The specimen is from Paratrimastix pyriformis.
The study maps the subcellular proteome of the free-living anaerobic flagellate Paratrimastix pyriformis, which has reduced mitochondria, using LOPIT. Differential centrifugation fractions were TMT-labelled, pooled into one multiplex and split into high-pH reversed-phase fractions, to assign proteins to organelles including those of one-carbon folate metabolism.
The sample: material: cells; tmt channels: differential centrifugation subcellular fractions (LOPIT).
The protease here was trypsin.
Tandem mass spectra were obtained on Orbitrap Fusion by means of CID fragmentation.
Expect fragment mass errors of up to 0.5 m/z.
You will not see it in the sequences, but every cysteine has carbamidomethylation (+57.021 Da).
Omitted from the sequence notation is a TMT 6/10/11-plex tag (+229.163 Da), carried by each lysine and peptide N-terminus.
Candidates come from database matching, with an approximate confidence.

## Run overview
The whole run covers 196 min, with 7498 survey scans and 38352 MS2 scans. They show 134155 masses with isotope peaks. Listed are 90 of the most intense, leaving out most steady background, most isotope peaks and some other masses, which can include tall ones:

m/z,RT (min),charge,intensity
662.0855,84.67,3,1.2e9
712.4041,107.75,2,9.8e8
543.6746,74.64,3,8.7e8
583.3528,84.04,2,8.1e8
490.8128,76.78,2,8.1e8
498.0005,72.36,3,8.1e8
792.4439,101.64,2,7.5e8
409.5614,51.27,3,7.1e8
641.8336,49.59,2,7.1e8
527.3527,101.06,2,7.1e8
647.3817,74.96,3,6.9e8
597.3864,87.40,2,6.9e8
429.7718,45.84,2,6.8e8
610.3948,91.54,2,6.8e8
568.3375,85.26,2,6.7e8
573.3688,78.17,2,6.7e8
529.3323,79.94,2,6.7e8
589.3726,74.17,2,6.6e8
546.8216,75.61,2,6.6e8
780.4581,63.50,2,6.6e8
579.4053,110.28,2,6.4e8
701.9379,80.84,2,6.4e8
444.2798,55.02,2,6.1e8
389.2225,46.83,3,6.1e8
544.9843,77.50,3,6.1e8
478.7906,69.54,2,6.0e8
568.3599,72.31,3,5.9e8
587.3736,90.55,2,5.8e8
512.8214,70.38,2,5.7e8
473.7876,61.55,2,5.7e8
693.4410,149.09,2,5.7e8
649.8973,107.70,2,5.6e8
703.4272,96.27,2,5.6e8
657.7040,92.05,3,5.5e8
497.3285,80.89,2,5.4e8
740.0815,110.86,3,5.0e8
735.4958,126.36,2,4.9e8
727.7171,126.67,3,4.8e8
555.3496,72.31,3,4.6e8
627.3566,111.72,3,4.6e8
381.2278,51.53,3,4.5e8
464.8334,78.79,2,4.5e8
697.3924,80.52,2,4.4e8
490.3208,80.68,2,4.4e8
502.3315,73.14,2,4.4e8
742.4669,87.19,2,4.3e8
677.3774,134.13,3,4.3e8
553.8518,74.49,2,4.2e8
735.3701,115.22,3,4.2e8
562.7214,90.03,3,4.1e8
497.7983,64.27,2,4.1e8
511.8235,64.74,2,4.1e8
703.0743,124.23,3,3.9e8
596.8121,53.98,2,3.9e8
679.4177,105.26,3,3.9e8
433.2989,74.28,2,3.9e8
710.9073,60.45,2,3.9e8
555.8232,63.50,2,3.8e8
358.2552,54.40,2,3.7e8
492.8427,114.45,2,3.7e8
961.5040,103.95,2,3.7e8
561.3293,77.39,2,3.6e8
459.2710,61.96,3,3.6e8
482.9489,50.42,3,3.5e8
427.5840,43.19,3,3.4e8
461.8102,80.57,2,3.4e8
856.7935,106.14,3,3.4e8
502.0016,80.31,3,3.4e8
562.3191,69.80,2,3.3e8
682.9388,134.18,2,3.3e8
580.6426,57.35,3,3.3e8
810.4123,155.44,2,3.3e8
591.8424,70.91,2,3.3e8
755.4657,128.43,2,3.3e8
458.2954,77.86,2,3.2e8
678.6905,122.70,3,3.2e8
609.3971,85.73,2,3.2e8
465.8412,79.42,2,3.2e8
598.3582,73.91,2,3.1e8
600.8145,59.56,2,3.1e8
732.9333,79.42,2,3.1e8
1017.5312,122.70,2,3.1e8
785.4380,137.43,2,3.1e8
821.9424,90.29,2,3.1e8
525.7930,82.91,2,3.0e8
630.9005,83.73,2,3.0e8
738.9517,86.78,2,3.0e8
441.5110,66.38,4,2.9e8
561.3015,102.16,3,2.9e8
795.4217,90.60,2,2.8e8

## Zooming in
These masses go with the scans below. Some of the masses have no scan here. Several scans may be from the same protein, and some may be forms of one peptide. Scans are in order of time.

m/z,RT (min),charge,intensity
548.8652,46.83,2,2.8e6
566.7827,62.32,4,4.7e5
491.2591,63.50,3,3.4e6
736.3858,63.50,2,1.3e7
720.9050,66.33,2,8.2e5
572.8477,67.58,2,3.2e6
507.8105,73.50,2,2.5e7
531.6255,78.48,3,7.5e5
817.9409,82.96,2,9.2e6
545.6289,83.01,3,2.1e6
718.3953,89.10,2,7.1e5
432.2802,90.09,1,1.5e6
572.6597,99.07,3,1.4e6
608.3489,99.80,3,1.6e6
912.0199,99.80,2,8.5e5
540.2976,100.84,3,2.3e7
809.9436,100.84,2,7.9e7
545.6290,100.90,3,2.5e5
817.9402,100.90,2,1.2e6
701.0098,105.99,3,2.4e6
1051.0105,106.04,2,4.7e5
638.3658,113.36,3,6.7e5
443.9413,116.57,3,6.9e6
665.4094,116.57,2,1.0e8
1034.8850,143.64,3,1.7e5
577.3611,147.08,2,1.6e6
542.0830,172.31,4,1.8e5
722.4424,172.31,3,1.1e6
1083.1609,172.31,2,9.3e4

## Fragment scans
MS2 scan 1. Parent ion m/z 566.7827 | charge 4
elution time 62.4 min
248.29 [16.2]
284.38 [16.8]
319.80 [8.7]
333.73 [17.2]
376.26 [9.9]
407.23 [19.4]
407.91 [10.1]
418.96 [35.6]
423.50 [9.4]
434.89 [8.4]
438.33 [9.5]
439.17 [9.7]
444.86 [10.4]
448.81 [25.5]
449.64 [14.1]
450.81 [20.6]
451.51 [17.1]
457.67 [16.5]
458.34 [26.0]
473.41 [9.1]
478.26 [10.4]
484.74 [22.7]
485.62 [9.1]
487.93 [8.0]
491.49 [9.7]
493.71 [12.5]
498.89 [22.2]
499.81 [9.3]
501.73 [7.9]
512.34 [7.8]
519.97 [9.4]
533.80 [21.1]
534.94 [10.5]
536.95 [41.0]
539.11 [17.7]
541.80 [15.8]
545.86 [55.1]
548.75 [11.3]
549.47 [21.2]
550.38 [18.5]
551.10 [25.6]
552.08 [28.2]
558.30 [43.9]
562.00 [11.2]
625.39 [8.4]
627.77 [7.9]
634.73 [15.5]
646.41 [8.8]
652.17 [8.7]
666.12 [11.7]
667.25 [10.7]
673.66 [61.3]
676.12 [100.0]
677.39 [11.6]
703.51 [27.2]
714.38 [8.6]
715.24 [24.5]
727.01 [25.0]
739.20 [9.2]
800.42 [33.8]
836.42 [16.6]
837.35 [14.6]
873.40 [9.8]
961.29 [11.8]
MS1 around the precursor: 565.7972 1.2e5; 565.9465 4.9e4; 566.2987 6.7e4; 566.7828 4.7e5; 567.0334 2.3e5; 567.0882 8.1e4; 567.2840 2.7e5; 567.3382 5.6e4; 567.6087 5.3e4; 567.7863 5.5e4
Call: AHEVFTPAGECPN[Deamidated]GAIHAR
How sure: 45%
Other contenders: something else, probability 55%
From: NADPH-dependent oxidoreductase (PAPYR_896, A0ABQ8UXJ1), if the peptide is right
Peak identities:
284.38 b3²⁺ or y5²⁺
333.73 b4²⁺
407.23 b5²⁺
418.96 y8²⁺ or y12³⁺
438.33 b2
478.26 y4-H2O
498.89 y9²⁺
541.80 b8²⁺
627.77 y12²⁺
634.73 b10²⁺
673.66 b17³⁺
676.12 y13²⁺
739.20 y7
836.42 y8

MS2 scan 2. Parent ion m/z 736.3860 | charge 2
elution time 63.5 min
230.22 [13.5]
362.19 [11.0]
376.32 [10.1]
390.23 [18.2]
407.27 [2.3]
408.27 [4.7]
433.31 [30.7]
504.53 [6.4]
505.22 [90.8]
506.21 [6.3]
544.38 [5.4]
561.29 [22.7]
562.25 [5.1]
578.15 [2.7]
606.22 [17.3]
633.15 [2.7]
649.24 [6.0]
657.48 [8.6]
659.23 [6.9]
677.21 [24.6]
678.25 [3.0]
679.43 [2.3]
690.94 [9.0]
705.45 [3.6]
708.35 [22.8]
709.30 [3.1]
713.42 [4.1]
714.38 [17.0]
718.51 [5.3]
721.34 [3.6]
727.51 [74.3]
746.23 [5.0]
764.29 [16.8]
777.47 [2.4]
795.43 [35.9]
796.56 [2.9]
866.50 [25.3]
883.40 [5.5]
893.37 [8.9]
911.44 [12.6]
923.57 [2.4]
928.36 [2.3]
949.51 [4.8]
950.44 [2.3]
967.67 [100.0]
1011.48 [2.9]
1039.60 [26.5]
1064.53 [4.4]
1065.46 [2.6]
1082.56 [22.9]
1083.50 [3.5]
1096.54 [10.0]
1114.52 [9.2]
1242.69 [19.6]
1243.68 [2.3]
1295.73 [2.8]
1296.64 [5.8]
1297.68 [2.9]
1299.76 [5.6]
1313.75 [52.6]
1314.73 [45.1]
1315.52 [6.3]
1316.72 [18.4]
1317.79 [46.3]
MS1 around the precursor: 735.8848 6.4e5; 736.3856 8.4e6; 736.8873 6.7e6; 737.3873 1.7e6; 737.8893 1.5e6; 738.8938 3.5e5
Call: CDTASFQGK
How sure: 99%
From: Kinesin-like protein (PAPYR_8701, A0ABQ8UFJ9)
Peak identities:
362.19 a1
376.32 y1
390.23 b1
433.31 y2
505.22 b2
506.21 b2+i
544.38 y3-NH3
561.29 y3
562.25 y3+i
606.22 b3
659.23 b4-H2O
677.21 b4
678.25 b4+i
708.35 y4
709.30 y4+i
727.51 precursor-H2O²⁺
764.29 b5
777.47 y5-H2O
795.43 y5
796.56 y5+i
866.50 y6
883.40 a6
893.37 b6-H2O
911.44 b6
949.51 y7-H2O
967.67 y7
1011.48 a7
1039.60 b7
1064.53 y8-H2O
1082.56 y8
1083.50 y8+i
1096.54 b8

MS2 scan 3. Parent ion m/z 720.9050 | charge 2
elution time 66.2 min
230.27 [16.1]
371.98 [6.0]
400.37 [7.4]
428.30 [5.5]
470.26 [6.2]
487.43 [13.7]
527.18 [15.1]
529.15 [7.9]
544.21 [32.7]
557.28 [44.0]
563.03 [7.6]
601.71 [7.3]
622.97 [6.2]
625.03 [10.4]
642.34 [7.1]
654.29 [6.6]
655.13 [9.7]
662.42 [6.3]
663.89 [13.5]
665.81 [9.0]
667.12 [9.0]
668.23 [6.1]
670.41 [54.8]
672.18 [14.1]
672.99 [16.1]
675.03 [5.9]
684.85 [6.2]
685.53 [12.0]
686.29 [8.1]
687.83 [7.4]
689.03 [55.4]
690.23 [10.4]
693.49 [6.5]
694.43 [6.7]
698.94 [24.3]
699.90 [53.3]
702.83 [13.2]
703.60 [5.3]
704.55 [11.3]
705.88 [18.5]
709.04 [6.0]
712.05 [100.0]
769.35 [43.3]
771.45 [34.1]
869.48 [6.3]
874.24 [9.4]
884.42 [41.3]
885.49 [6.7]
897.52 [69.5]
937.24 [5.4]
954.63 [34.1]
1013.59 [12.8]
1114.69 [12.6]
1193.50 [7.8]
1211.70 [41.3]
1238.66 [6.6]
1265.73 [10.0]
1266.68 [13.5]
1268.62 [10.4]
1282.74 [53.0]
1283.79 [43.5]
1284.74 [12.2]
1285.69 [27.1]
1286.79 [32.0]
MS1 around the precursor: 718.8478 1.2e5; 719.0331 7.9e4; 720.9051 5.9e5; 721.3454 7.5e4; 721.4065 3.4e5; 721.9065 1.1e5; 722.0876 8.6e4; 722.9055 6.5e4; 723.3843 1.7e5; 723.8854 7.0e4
Call: PTEIVQGPSQR
How sure: 99%
From: Kinesin-like protein (PAPYR_8701, A0ABQ8UFJ9)
Peak identities:
400.37 a2
428.30 b2
470.26 y4-NH3
487.43 y4
527.18 y5-NH3
529.15 a3
544.21 y5
557.28 b3
642.34 a4
654.29 y6-H2O
670.41 b4
672.18 y6
712.05 precursor-H2O²⁺
769.35 b5
771.45 y7
869.48 a6
884.42 y8
885.49 y8+i
897.52 b6
954.63 b7
1013.59 y9
1114.69 y10
1238.66 a10
1266.68 b10

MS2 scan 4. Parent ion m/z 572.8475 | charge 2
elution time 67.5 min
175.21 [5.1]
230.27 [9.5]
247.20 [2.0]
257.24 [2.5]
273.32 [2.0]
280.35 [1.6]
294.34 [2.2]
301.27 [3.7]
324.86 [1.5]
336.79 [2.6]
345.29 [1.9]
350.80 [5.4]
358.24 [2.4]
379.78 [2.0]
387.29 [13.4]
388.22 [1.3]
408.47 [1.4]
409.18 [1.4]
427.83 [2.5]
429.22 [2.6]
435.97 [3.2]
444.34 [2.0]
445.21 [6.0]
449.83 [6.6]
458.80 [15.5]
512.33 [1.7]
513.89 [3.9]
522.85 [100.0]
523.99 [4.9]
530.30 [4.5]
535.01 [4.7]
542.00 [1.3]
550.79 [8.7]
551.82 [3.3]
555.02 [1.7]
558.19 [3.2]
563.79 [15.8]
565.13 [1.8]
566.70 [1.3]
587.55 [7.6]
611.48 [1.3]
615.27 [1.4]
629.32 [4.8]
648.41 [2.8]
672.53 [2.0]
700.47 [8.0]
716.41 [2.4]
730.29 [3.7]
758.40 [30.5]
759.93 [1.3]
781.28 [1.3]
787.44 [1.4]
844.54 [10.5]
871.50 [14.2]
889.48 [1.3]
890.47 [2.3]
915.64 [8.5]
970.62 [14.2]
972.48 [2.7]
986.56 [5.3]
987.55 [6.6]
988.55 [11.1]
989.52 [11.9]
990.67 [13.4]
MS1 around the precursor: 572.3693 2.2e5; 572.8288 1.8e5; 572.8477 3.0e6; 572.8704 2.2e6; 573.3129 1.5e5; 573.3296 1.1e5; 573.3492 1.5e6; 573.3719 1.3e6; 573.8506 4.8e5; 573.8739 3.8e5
Call: AGATVEIVR
How sure: 99%
From: NADPH-dependent oxidoreductase (PAPYR_896, A0ABQ8UXJ1)
Peak identities:
175.21 y1
257.24 y2-NH3
273.32 a1
301.27 b1
358.24 b2
387.29 y3
388.22 y3+i
429.22 b3
512.33 b4-H2O
530.30 b4
563.79 precursor-H2O²⁺
629.32 b5
716.41 y6
758.40 b6
844.54 y8
871.50 b7
970.62 b8

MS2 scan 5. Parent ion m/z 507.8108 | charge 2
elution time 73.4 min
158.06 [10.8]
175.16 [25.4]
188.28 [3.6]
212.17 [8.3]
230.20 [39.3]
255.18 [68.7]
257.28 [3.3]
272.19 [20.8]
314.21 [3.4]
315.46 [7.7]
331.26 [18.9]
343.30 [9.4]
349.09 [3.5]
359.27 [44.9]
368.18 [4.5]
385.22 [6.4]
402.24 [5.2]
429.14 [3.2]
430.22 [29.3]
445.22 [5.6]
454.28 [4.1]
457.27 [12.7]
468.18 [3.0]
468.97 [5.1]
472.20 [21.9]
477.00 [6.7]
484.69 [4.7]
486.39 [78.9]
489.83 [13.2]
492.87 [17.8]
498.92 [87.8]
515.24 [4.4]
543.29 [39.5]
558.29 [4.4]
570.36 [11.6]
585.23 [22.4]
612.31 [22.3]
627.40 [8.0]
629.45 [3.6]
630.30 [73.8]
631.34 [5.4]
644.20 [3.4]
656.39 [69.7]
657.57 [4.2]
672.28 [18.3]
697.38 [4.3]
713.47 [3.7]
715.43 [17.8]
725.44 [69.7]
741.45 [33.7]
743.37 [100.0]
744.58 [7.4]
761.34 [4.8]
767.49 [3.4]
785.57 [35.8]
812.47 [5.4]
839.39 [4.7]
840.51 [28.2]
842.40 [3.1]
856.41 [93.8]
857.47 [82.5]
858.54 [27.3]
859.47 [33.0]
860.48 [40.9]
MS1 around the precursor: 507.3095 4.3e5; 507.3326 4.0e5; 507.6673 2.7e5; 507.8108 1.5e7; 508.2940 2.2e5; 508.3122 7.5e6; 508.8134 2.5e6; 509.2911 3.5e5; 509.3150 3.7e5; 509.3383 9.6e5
Call: EAISLPR
How sure: 99%
From: Kinesin-like protein (PAPYR_8701, A0ABQ8UFJ9)
Peak identities:
158.06 y1-NH3
175.16 y1
272.19 y2
331.26 a1
359.27 b1
368.18 y3-NH3
385.22 y3
402.24 a2
430.22 b2
454.28 y4-H2O
472.20 y4
498.92 precursor-H2O²⁺
515.24 a3
543.29 b3
585.23 y5
612.31 b4-H2O
630.30 b4
631.34 b4+i
656.39 y6
657.57 y6+i
715.43 a5
725.44 b5-H2O
743.37 b5
812.47 a6
840.51 b6

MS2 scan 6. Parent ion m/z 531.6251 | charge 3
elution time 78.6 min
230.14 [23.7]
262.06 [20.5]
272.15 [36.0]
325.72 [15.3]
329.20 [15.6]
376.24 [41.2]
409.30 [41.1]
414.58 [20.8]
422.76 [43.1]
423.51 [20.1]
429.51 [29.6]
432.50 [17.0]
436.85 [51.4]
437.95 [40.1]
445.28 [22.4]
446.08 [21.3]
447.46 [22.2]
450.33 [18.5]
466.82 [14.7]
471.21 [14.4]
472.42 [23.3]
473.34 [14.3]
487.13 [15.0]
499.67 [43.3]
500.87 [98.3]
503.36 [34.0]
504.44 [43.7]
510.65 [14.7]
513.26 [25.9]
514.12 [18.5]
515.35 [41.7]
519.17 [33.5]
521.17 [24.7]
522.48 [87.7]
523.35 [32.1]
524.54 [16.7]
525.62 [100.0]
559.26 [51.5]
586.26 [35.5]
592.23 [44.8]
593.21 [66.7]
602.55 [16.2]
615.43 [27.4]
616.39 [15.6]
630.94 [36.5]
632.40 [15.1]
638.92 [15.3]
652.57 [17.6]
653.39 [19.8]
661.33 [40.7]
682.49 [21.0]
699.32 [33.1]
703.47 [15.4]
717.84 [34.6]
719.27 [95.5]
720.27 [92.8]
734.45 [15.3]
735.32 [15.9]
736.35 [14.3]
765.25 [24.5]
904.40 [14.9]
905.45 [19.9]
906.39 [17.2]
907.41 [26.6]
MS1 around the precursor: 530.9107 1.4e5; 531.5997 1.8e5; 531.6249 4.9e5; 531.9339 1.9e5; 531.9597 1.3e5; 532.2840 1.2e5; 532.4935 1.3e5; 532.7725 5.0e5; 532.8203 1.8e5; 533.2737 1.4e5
Call: GALDIEDGAIHPR
How sure: 99%
From: Kinesin-like protein (PAPYR_8701, A0ABQ8UFJ9)
Peak identities:
272.15 y2
325.72 y6²⁺
409.30 y3
471.21 b3
472.42 b7²⁺
500.87 b8²⁺
504.44 y9²⁺
522.48 y4
523.35 y4+i
525.62 precursor-H2O³⁺
586.26 b4
593.21 y5
661.33 b11²⁺
699.32 b5
765.25 y7

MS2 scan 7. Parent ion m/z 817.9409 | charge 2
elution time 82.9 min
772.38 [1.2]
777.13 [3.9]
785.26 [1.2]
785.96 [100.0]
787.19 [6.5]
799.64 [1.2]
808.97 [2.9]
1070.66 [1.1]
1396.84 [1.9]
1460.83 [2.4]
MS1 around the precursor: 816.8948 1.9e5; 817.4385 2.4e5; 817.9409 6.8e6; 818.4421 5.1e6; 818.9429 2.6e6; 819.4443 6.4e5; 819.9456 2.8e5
Call: SM[Oxidation]TNLAGQIAIDR
How sure: 90%
From: Kinesin-like protein (PAPYR_8701, A0ABQ8UFJ9)
Peak identities:
808.97 precursor-H2O²⁺
1070.66 y10
1460.83 b12

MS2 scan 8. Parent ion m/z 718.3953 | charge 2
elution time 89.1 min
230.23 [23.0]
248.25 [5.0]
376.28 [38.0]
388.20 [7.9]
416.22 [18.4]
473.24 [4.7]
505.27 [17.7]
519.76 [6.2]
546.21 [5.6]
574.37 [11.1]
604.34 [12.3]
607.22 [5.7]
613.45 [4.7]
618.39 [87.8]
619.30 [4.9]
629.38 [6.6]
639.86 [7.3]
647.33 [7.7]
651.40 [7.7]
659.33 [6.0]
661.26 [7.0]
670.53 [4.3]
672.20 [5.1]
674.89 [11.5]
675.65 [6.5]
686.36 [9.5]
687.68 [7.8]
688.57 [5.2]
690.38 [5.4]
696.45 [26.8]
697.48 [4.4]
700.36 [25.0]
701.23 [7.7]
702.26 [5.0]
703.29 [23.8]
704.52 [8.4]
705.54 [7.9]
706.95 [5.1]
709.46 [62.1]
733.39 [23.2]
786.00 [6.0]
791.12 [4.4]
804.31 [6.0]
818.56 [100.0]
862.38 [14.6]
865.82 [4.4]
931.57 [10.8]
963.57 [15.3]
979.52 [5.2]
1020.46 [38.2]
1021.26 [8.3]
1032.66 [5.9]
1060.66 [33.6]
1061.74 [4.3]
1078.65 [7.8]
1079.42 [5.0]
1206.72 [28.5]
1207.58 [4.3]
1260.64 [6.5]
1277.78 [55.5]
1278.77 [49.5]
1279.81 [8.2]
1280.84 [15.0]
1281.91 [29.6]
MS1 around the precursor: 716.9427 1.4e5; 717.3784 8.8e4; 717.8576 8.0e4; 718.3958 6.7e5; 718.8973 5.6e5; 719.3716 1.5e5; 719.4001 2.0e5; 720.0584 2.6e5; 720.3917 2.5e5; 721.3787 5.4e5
Call: WGTEDIEK
How sure: 99%
From: Kinesin-like protein (PAPYR_8701, A0ABQ8UFJ9)
Peak identities:
376.28 y1
388.20 a1
416.22 b1
473.24 b2
505.27 y2
546.21 a3
574.37 b3
618.39 y3
619.30 y3+i
703.29 b4
709.46 precursor-H2O²⁺
733.39 y4
818.56 b5
862.38 y5
931.57 b6
963.57 y6
1020.46 y7
1060.66 b7
1061.74 b7+i

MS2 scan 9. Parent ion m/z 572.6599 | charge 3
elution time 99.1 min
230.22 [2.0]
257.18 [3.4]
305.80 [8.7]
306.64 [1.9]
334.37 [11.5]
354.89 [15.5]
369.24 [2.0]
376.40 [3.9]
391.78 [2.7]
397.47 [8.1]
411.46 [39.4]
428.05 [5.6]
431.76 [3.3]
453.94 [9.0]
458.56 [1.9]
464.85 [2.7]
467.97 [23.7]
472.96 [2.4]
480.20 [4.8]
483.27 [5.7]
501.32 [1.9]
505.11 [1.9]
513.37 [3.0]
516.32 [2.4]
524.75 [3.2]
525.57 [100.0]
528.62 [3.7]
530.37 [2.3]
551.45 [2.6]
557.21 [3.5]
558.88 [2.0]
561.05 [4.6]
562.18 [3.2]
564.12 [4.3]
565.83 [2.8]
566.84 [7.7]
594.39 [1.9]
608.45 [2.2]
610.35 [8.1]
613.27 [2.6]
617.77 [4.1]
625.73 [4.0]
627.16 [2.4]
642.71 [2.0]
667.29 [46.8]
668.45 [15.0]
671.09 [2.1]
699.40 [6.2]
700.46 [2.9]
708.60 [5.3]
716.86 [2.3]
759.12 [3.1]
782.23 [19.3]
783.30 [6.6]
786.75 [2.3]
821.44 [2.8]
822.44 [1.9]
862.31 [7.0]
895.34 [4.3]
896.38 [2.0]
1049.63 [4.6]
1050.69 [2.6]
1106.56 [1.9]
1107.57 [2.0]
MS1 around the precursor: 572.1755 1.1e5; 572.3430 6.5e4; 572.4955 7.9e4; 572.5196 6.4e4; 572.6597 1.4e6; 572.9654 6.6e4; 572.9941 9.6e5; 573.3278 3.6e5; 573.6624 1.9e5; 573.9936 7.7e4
Call: IHLDIIDPSPNPR
How sure: 99%
From: Serine/threonine protein kinase (PAPYR_3676, A0ABQ8UU69)
Peak identities:
334.37 y6²⁺
354.89 b4²⁺
391.78 y7²⁺
411.46 b5²⁺
467.97 b6²⁺
480.20 b2
483.27 y4
525.57 b7²⁺
667.29 y6
668.45 y6+i
782.23 y7
783.30 y7+i
821.44 b5
822.44 b5+i
895.34 y8
896.38 y8+i
1049.63 b7
1050.69 b7+i

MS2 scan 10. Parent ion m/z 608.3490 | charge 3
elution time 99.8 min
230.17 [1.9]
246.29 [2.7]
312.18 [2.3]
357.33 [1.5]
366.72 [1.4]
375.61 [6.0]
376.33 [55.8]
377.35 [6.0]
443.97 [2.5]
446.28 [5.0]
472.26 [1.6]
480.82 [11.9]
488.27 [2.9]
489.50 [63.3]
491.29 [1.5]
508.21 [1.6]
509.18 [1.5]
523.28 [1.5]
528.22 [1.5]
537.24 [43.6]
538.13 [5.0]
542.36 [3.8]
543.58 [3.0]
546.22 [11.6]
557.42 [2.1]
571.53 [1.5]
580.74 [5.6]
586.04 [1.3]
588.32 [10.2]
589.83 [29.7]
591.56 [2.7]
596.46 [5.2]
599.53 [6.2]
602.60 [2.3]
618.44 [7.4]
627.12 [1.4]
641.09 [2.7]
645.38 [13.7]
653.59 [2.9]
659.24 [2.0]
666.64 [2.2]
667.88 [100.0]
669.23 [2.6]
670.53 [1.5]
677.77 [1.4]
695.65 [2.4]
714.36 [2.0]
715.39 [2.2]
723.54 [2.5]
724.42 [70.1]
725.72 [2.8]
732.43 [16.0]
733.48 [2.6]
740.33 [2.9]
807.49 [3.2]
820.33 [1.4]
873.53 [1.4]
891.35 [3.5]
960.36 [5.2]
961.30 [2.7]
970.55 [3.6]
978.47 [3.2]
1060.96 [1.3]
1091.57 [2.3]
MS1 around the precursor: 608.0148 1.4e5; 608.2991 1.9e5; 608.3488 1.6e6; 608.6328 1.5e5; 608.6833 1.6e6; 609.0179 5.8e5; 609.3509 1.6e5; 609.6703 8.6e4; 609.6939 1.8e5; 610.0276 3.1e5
Call: SPEYNASISGVLK
How sure: 99%
From: NADPH-dependent oxidoreductase (PAPYR_896, A0ABQ8UXJ1)
Peak identities:
376.33 y1
377.35 y1+i
446.28 b6²⁺
480.82 b7-H2O²⁺
489.50 b7²⁺ or y2
537.24 b8-H2O²⁺
546.22 b8²⁺
580.74 b9-H2O²⁺
588.32 y3
589.83 b9²⁺
618.44 b10²⁺
645.38 y4
667.88 b11²⁺
724.42 b12²⁺
732.43 y5
733.48 y5+i
820.33 b5
891.35 b6
978.47 b7
1091.57 b8

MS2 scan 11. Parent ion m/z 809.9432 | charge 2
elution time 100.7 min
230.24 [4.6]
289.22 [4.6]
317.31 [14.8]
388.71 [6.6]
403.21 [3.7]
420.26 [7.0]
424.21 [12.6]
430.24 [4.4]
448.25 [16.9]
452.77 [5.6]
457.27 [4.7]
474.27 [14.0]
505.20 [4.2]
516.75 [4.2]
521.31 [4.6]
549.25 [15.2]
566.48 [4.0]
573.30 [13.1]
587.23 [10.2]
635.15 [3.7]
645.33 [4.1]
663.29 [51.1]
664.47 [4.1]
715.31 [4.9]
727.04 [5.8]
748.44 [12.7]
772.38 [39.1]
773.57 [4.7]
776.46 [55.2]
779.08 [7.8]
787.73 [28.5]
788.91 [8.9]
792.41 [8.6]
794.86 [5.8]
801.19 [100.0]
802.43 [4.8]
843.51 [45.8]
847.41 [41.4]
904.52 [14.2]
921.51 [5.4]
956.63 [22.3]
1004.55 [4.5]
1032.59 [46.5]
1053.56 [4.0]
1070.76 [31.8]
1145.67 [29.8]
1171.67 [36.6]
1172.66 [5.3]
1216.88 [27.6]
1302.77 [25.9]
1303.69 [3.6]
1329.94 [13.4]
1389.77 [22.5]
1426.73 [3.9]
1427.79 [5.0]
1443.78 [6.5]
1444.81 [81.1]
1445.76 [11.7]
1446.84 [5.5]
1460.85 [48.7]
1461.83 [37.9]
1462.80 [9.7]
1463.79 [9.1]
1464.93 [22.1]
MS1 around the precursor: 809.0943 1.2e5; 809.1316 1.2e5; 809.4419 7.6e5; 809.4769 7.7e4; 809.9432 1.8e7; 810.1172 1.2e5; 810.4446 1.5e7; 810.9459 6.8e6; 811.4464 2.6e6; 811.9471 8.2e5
Call: SMTNLAGQIAIDR
How sure: 99%
From: Kinesin-like protein (PAPYR_8701, A0ABQ8UFJ9)
Peak identities:
289.22 a1
317.31 b1
403.21 y3
420.26 a2
430.24 b2-H2O
448.25 b2
457.27 y4-NH3
474.27 y4
521.31 a3
549.25 b3
587.23 y5
645.33 b4-H2O
663.29 b4
664.47 b4+i
715.31 y6
748.44 a5
772.38 y7
773.57 y7+i
776.46 b5
801.19 precursor-H2O²⁺
843.51 y8
847.41 b6
904.52 b7
956.63 y9
1004.55 a8
1032.59 b8
1053.56 y10-NH3
1070.76 y10
1145.67 b9
1171.67 y11
1172.66 y11+i
1216.88 b10
1302.77 y12
1303.69 y12+i
1329.94 b11
1426.73 b12-H2O
1427.79 b12-NH3
1444.81 b12
1445.76 b12+i

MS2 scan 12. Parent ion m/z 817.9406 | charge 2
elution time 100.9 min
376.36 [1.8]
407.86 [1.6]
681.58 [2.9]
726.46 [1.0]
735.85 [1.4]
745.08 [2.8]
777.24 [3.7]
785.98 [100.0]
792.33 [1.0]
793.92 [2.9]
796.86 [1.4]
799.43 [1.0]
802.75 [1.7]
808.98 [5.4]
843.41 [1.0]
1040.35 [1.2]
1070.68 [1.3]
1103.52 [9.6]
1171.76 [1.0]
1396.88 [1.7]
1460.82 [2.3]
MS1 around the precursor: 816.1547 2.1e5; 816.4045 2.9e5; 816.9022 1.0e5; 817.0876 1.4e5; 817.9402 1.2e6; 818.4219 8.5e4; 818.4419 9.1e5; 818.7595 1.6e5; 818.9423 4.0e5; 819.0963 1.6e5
Call: SM[Oxidation]TNLAGQIAIDR
How sure: 90%
From: Kinesin-like protein (PAPYR_8701, A0ABQ8UFJ9)
Peak identities:
808.98 precursor-H2O²⁺
1460.82 b12

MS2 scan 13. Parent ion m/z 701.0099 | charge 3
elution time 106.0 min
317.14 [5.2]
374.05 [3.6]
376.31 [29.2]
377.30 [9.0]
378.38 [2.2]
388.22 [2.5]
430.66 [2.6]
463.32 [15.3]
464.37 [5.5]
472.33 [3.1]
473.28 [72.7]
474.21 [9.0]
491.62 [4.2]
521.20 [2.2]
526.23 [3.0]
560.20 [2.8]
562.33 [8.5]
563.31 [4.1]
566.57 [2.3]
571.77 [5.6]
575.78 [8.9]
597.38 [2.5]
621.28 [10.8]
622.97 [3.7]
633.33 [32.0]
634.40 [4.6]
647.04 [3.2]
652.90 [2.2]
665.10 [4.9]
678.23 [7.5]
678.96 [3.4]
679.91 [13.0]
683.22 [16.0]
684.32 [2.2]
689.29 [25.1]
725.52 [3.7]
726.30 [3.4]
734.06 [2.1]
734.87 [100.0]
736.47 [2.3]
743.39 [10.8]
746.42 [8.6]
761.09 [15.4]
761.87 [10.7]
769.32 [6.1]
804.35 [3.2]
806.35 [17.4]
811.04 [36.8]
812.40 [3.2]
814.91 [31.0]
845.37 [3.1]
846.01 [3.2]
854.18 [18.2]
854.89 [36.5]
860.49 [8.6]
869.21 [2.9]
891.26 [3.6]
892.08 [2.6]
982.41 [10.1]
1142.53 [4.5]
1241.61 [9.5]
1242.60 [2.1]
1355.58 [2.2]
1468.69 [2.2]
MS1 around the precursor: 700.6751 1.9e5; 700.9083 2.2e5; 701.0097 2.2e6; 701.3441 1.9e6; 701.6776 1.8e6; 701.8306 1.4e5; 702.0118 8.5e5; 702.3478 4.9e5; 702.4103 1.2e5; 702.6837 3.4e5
Call: CMSCTLCVNLCPK
How sure: 99%
From: Kinesin-like protein (PAPYR_8701, A0ABQ8UFJ9)
Peak identities:
317.14 y3²⁺
376.31 y1
377.30 y1+i
473.28 y2
474.21 y2+i
491.62 b6²⁺
521.20 b2
560.20 y7²⁺
571.77 b7²⁺
621.28 b8²⁺
633.33 y3
634.40 y3+i
678.23 b9²⁺
734.87 b10²⁺
746.42 y4
814.91 b11²⁺
860.49 y5
869.21 b5
982.41 b6
1142.53 b7
1241.61 b8
1242.60 b8+i
1355.58 b9
1468.69 b10

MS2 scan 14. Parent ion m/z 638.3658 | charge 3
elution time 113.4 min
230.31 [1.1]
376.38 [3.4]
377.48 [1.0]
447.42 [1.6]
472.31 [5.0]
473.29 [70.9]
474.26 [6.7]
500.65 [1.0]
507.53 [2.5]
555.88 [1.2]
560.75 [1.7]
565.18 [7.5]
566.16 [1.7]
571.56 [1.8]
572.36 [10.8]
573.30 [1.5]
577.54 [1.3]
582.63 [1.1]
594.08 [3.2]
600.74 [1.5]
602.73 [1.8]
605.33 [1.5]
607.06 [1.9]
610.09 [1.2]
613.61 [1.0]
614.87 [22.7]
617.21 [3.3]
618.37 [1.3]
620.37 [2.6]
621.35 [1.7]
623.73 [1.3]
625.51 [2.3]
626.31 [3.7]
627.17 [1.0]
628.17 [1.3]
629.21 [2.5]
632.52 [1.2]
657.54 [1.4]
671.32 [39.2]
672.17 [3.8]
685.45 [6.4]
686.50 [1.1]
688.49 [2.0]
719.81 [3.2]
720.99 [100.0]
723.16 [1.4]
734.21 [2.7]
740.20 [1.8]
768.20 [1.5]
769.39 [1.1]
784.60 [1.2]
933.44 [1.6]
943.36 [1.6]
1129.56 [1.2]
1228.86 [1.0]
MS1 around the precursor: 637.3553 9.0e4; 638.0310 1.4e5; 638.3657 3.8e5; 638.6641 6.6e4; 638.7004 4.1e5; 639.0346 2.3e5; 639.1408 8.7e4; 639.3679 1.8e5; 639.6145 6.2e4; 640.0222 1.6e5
Call: VMPADAQ[Deamidated]GEVLVPK
How sure: 85%
Other contenders: something else, probability 15%
From: NADPH-dependent oxidoreductase (PAPYR_896, A0ABQ8UXJ1)
Peak identities:
376.38 y1
377.48 y1+i
472.31 b7²⁺
473.29 y2
474.26 y2+i
565.18 b9²⁺
572.36 y3
573.30 y3+i
614.87 b10²⁺
671.32 b11²⁺
685.45 y4
686.50 y4+i
720.99 b12²⁺

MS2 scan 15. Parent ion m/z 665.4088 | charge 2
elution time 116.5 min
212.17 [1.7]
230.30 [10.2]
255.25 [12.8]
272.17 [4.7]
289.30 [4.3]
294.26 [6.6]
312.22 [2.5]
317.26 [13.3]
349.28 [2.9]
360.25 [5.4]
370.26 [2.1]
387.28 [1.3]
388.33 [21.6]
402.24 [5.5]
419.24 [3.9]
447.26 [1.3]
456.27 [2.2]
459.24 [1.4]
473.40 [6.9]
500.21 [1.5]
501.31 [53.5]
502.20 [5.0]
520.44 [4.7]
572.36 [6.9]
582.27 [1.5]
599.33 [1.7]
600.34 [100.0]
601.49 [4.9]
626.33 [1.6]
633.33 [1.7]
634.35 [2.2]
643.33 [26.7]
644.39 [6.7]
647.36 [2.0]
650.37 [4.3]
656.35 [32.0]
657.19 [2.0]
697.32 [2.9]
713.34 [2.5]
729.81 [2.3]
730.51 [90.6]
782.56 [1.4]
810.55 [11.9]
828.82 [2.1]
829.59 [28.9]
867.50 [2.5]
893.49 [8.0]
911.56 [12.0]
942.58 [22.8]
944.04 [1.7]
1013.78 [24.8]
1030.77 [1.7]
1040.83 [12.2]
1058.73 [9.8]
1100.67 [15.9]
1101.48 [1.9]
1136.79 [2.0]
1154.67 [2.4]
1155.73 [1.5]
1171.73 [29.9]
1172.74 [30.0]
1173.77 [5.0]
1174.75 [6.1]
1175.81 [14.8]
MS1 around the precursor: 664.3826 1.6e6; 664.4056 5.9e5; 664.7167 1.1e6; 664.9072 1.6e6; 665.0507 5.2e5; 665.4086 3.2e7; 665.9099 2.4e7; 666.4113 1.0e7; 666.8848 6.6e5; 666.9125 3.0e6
Call: SALVPITFPR
How sure: 99%
From: Kinesin-like protein (PAPYR_8701, A0ABQ8UFJ9)
Peak identities:
255.25 y2-NH3
272.17 y2
289.30 a1
317.26 b1
360.25 a2
370.26 b2-H2O
388.33 b2
402.24 y3-NH3
419.24 y3
473.40 a3
501.31 b3
502.20 b3+i
520.44 y4
572.36 a4
600.34 b4
601.49 b4+i
656.35 precursor-H2O²⁺
730.51 y6
810.55 b6
829.59 y7
893.49 b7-H2O
911.56 b7
942.58 y8
1013.78 y9
1040.83 b8-H2O
1058.73 b8

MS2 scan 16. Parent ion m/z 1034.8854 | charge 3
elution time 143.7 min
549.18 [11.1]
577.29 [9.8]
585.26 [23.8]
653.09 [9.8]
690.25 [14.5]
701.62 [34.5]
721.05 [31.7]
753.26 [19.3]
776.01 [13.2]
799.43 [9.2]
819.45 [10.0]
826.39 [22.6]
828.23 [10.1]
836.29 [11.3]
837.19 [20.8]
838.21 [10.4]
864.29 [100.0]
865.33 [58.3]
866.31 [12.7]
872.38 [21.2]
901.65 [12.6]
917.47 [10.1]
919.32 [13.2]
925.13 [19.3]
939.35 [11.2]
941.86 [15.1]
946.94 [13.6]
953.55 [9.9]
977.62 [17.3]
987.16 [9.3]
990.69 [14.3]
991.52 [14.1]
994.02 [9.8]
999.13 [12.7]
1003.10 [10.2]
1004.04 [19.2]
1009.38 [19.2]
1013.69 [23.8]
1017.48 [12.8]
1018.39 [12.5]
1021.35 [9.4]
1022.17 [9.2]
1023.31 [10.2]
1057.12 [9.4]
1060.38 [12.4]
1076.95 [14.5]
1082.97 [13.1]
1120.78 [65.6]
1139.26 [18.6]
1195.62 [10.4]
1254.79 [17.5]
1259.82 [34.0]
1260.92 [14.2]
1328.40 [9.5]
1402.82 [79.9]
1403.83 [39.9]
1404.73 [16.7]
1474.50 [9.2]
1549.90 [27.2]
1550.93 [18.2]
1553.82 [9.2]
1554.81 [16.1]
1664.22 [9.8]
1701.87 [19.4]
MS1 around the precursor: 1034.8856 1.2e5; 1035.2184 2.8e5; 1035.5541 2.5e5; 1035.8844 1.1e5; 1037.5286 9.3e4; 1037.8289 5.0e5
Call: GSFSAGQPPPVWLFPGGDHILQPDVVR
How sure: 90%
From: Glutathione synthase (PAPYR_8654, A0ABQ8UEV4)
Peak identities:
585.26 y5
701.62 y13²⁺
721.05 b12²⁺
826.39 y7
864.29 b7
865.33 b7+i
925.13 y16²⁺
1023.31 y18²⁺
1082.97 b19²⁺
1139.26 b20²⁺
1195.62 b21²⁺
1254.79 b11
1259.82 b22²⁺
1402.82 y13
1403.83 y13+i
1549.90 y14
1550.93 y14+i
1553.82 b13

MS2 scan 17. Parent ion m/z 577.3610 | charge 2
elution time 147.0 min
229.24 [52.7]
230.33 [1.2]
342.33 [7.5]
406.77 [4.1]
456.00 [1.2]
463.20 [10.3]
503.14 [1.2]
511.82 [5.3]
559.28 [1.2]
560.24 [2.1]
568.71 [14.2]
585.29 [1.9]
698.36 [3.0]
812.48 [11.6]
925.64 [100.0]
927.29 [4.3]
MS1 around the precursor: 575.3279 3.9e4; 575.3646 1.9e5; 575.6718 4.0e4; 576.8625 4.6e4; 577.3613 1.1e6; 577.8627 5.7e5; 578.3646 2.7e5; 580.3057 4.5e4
Call: LNQLNLPL
How sure: 99%
From: NADPH-dependent oxidoreductase (PAPYR_896, A0ABQ8UXJ1)
Peak identities:
229.24 y2
342.33 y3
585.29 b3
698.36 b4
812.48 b5
925.64 b6

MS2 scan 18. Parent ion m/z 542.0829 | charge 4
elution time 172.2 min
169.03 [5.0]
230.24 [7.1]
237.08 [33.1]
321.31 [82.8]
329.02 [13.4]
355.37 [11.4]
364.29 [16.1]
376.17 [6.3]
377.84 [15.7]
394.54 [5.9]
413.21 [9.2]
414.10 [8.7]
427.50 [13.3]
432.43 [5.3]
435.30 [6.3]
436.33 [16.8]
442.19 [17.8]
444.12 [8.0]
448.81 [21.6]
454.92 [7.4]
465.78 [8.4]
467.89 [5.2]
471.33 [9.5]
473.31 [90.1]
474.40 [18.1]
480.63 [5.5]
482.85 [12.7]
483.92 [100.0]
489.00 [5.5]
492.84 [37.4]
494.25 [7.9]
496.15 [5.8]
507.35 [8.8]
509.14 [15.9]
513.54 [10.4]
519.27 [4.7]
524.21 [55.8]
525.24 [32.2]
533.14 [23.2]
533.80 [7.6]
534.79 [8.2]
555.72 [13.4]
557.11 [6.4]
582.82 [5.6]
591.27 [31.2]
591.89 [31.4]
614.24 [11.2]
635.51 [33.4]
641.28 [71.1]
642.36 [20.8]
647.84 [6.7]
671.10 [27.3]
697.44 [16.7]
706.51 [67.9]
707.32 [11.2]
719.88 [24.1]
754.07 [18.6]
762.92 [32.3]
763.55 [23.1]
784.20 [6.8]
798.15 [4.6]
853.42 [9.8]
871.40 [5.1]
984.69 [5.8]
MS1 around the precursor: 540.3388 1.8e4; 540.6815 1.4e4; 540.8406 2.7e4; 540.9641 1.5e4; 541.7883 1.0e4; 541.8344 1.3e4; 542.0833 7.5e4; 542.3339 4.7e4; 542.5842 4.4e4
Call: DVIGLGSLVWAALPAPK
How sure: 99%
From: Kinesin-like protein (PAPYR_8701, A0ABQ8UFJ9)
Peak identities:
237.08 y2²⁺
321.31 y4²⁺
364.29 b5²⁺
376.17 y1
377.84 y5²⁺
413.21 y6²⁺
436.33 b7²⁺
444.12 b2
448.81 y7²⁺
473.31 y2
474.40 y2+i
483.92 b8-H2O²⁺
492.84 b8²⁺
557.11 b3
591.27 y9²⁺
614.24 b4
635.51 b10²⁺
641.28 y4
642.36 y4+i
647.84 y10²⁺
671.10 b11²⁺
697.44 b12-H2O²⁺
706.51 b12²⁺
719.88 y12²⁺
762.92 b13²⁺
784.20 b6
853.42 b7-H2O
871.40 b7
984.69 b8

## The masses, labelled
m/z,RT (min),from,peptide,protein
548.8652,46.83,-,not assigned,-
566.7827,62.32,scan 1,AHEVFTPAGECPN[Deamidated]GAIHAR (only a guess),"NADPH-dependent oxidoreductase (A0ABQ8UXJ1), if the peptide is right"
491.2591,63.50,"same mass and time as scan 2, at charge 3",CDTASFQGK,Kinesin-like protein (A0ABQ8UFJ9)
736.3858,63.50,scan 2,CDTASFQGK,Kinesin-like protein (A0ABQ8UFJ9)
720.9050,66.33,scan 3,PTEIVQGPSQR,Kinesin-like protein (A0ABQ8UFJ9)
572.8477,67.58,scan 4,AGATVEIVR,NADPH-dependent oxidoreductase (A0ABQ8UXJ1)
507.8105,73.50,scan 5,EAISLPR,Kinesin-like protein (A0ABQ8UFJ9)
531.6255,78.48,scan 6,GALDIEDGAIHPR,Kinesin-like protein (A0ABQ8UFJ9)
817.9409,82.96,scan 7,SM[Oxidation]TNLAGQIAIDR,Kinesin-like protein (A0ABQ8UFJ9)
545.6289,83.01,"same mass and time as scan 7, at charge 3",SM[Oxidation]TNLAGQIAIDR,Kinesin-like protein (A0ABQ8UFJ9)
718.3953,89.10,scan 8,WGTEDIEK,Kinesin-like protein (A0ABQ8UFJ9)
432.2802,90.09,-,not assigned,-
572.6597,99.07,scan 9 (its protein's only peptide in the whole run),IHLDIIDPSPNPR,Serine/threonine protein kinase (A0ABQ8UU69) (rests on one peptide)
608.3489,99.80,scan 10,SPEYNASISGVLK,NADPH-dependent oxidoreductase (A0ABQ8UXJ1)
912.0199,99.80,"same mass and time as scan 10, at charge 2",SPEYNASISGVLK,NADPH-dependent oxidoreductase (A0ABQ8UXJ1)
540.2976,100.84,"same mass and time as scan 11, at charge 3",SMTNLAGQIAIDR,Kinesin-like protein (A0ABQ8UFJ9)
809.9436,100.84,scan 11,SMTNLAGQIAIDR,Kinesin-like protein (A0ABQ8UFJ9)
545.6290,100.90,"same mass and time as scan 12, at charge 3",SM[Oxidation]TNLAGQIAIDR,Kinesin-like protein (A0ABQ8UFJ9)
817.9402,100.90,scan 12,SM[Oxidation]TNLAGQIAIDR,Kinesin-like protein (A0ABQ8UFJ9)
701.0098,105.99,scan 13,CMSCTLCVNLCPK,Kinesin-like protein (A0ABQ8UFJ9)
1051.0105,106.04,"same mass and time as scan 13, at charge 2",CMSCTLCVNLCPK,Kinesin-like protein (A0ABQ8UFJ9)
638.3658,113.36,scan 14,VMPADAQ[Deamidated]GEVLVPK,NADPH-dependent oxidoreductase (A0ABQ8UXJ1)
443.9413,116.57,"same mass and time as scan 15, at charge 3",SALVPITFPR,Kinesin-like protein (A0ABQ8UFJ9)
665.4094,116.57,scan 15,SALVPITFPR,Kinesin-like protein (A0ABQ8UFJ9)
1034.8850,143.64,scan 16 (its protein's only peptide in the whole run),GSFSAGQPPPVWLFPGGDHILQPDVVR,Glutathione synthase (A0ABQ8UEV4) (rests on one peptide)
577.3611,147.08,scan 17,LNQLNLPL,NADPH-dependent oxidoreductase (A0ABQ8UXJ1)
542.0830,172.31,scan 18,DVIGLGSLVWAALPAPK,Kinesin-like protein (A0ABQ8UFJ9)
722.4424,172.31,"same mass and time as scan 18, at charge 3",DVIGLGSLVWAALPAPK,Kinesin-like protein (A0ABQ8UFJ9)
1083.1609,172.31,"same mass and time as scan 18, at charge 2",DVIGLGSLVWAALPAPK,Kinesin-like protein (A0ABQ8UFJ9)

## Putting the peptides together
- Scans 2, 3, 5, 6, 7, 8, 11, 12, 13, 15 and 18: 9 peptides of Kinesin-like protein (PAPYR_8701, A0ABQ8UFJ9). These scans cover residues 713-729, 737-745, 800-807, 828-837, 849-861, 877-889, 895-914 and 927-937 of its 988 residues.
- Scans 4, 10, 14 and 17: 4 peptides of NADPH-dependent oxidoreductase (PAPYR_896, A0ABQ8UXJ1). These scans cover residues 31-47, 79-91 and 148-161 of its 201 residues. Scan 1 may belong here too.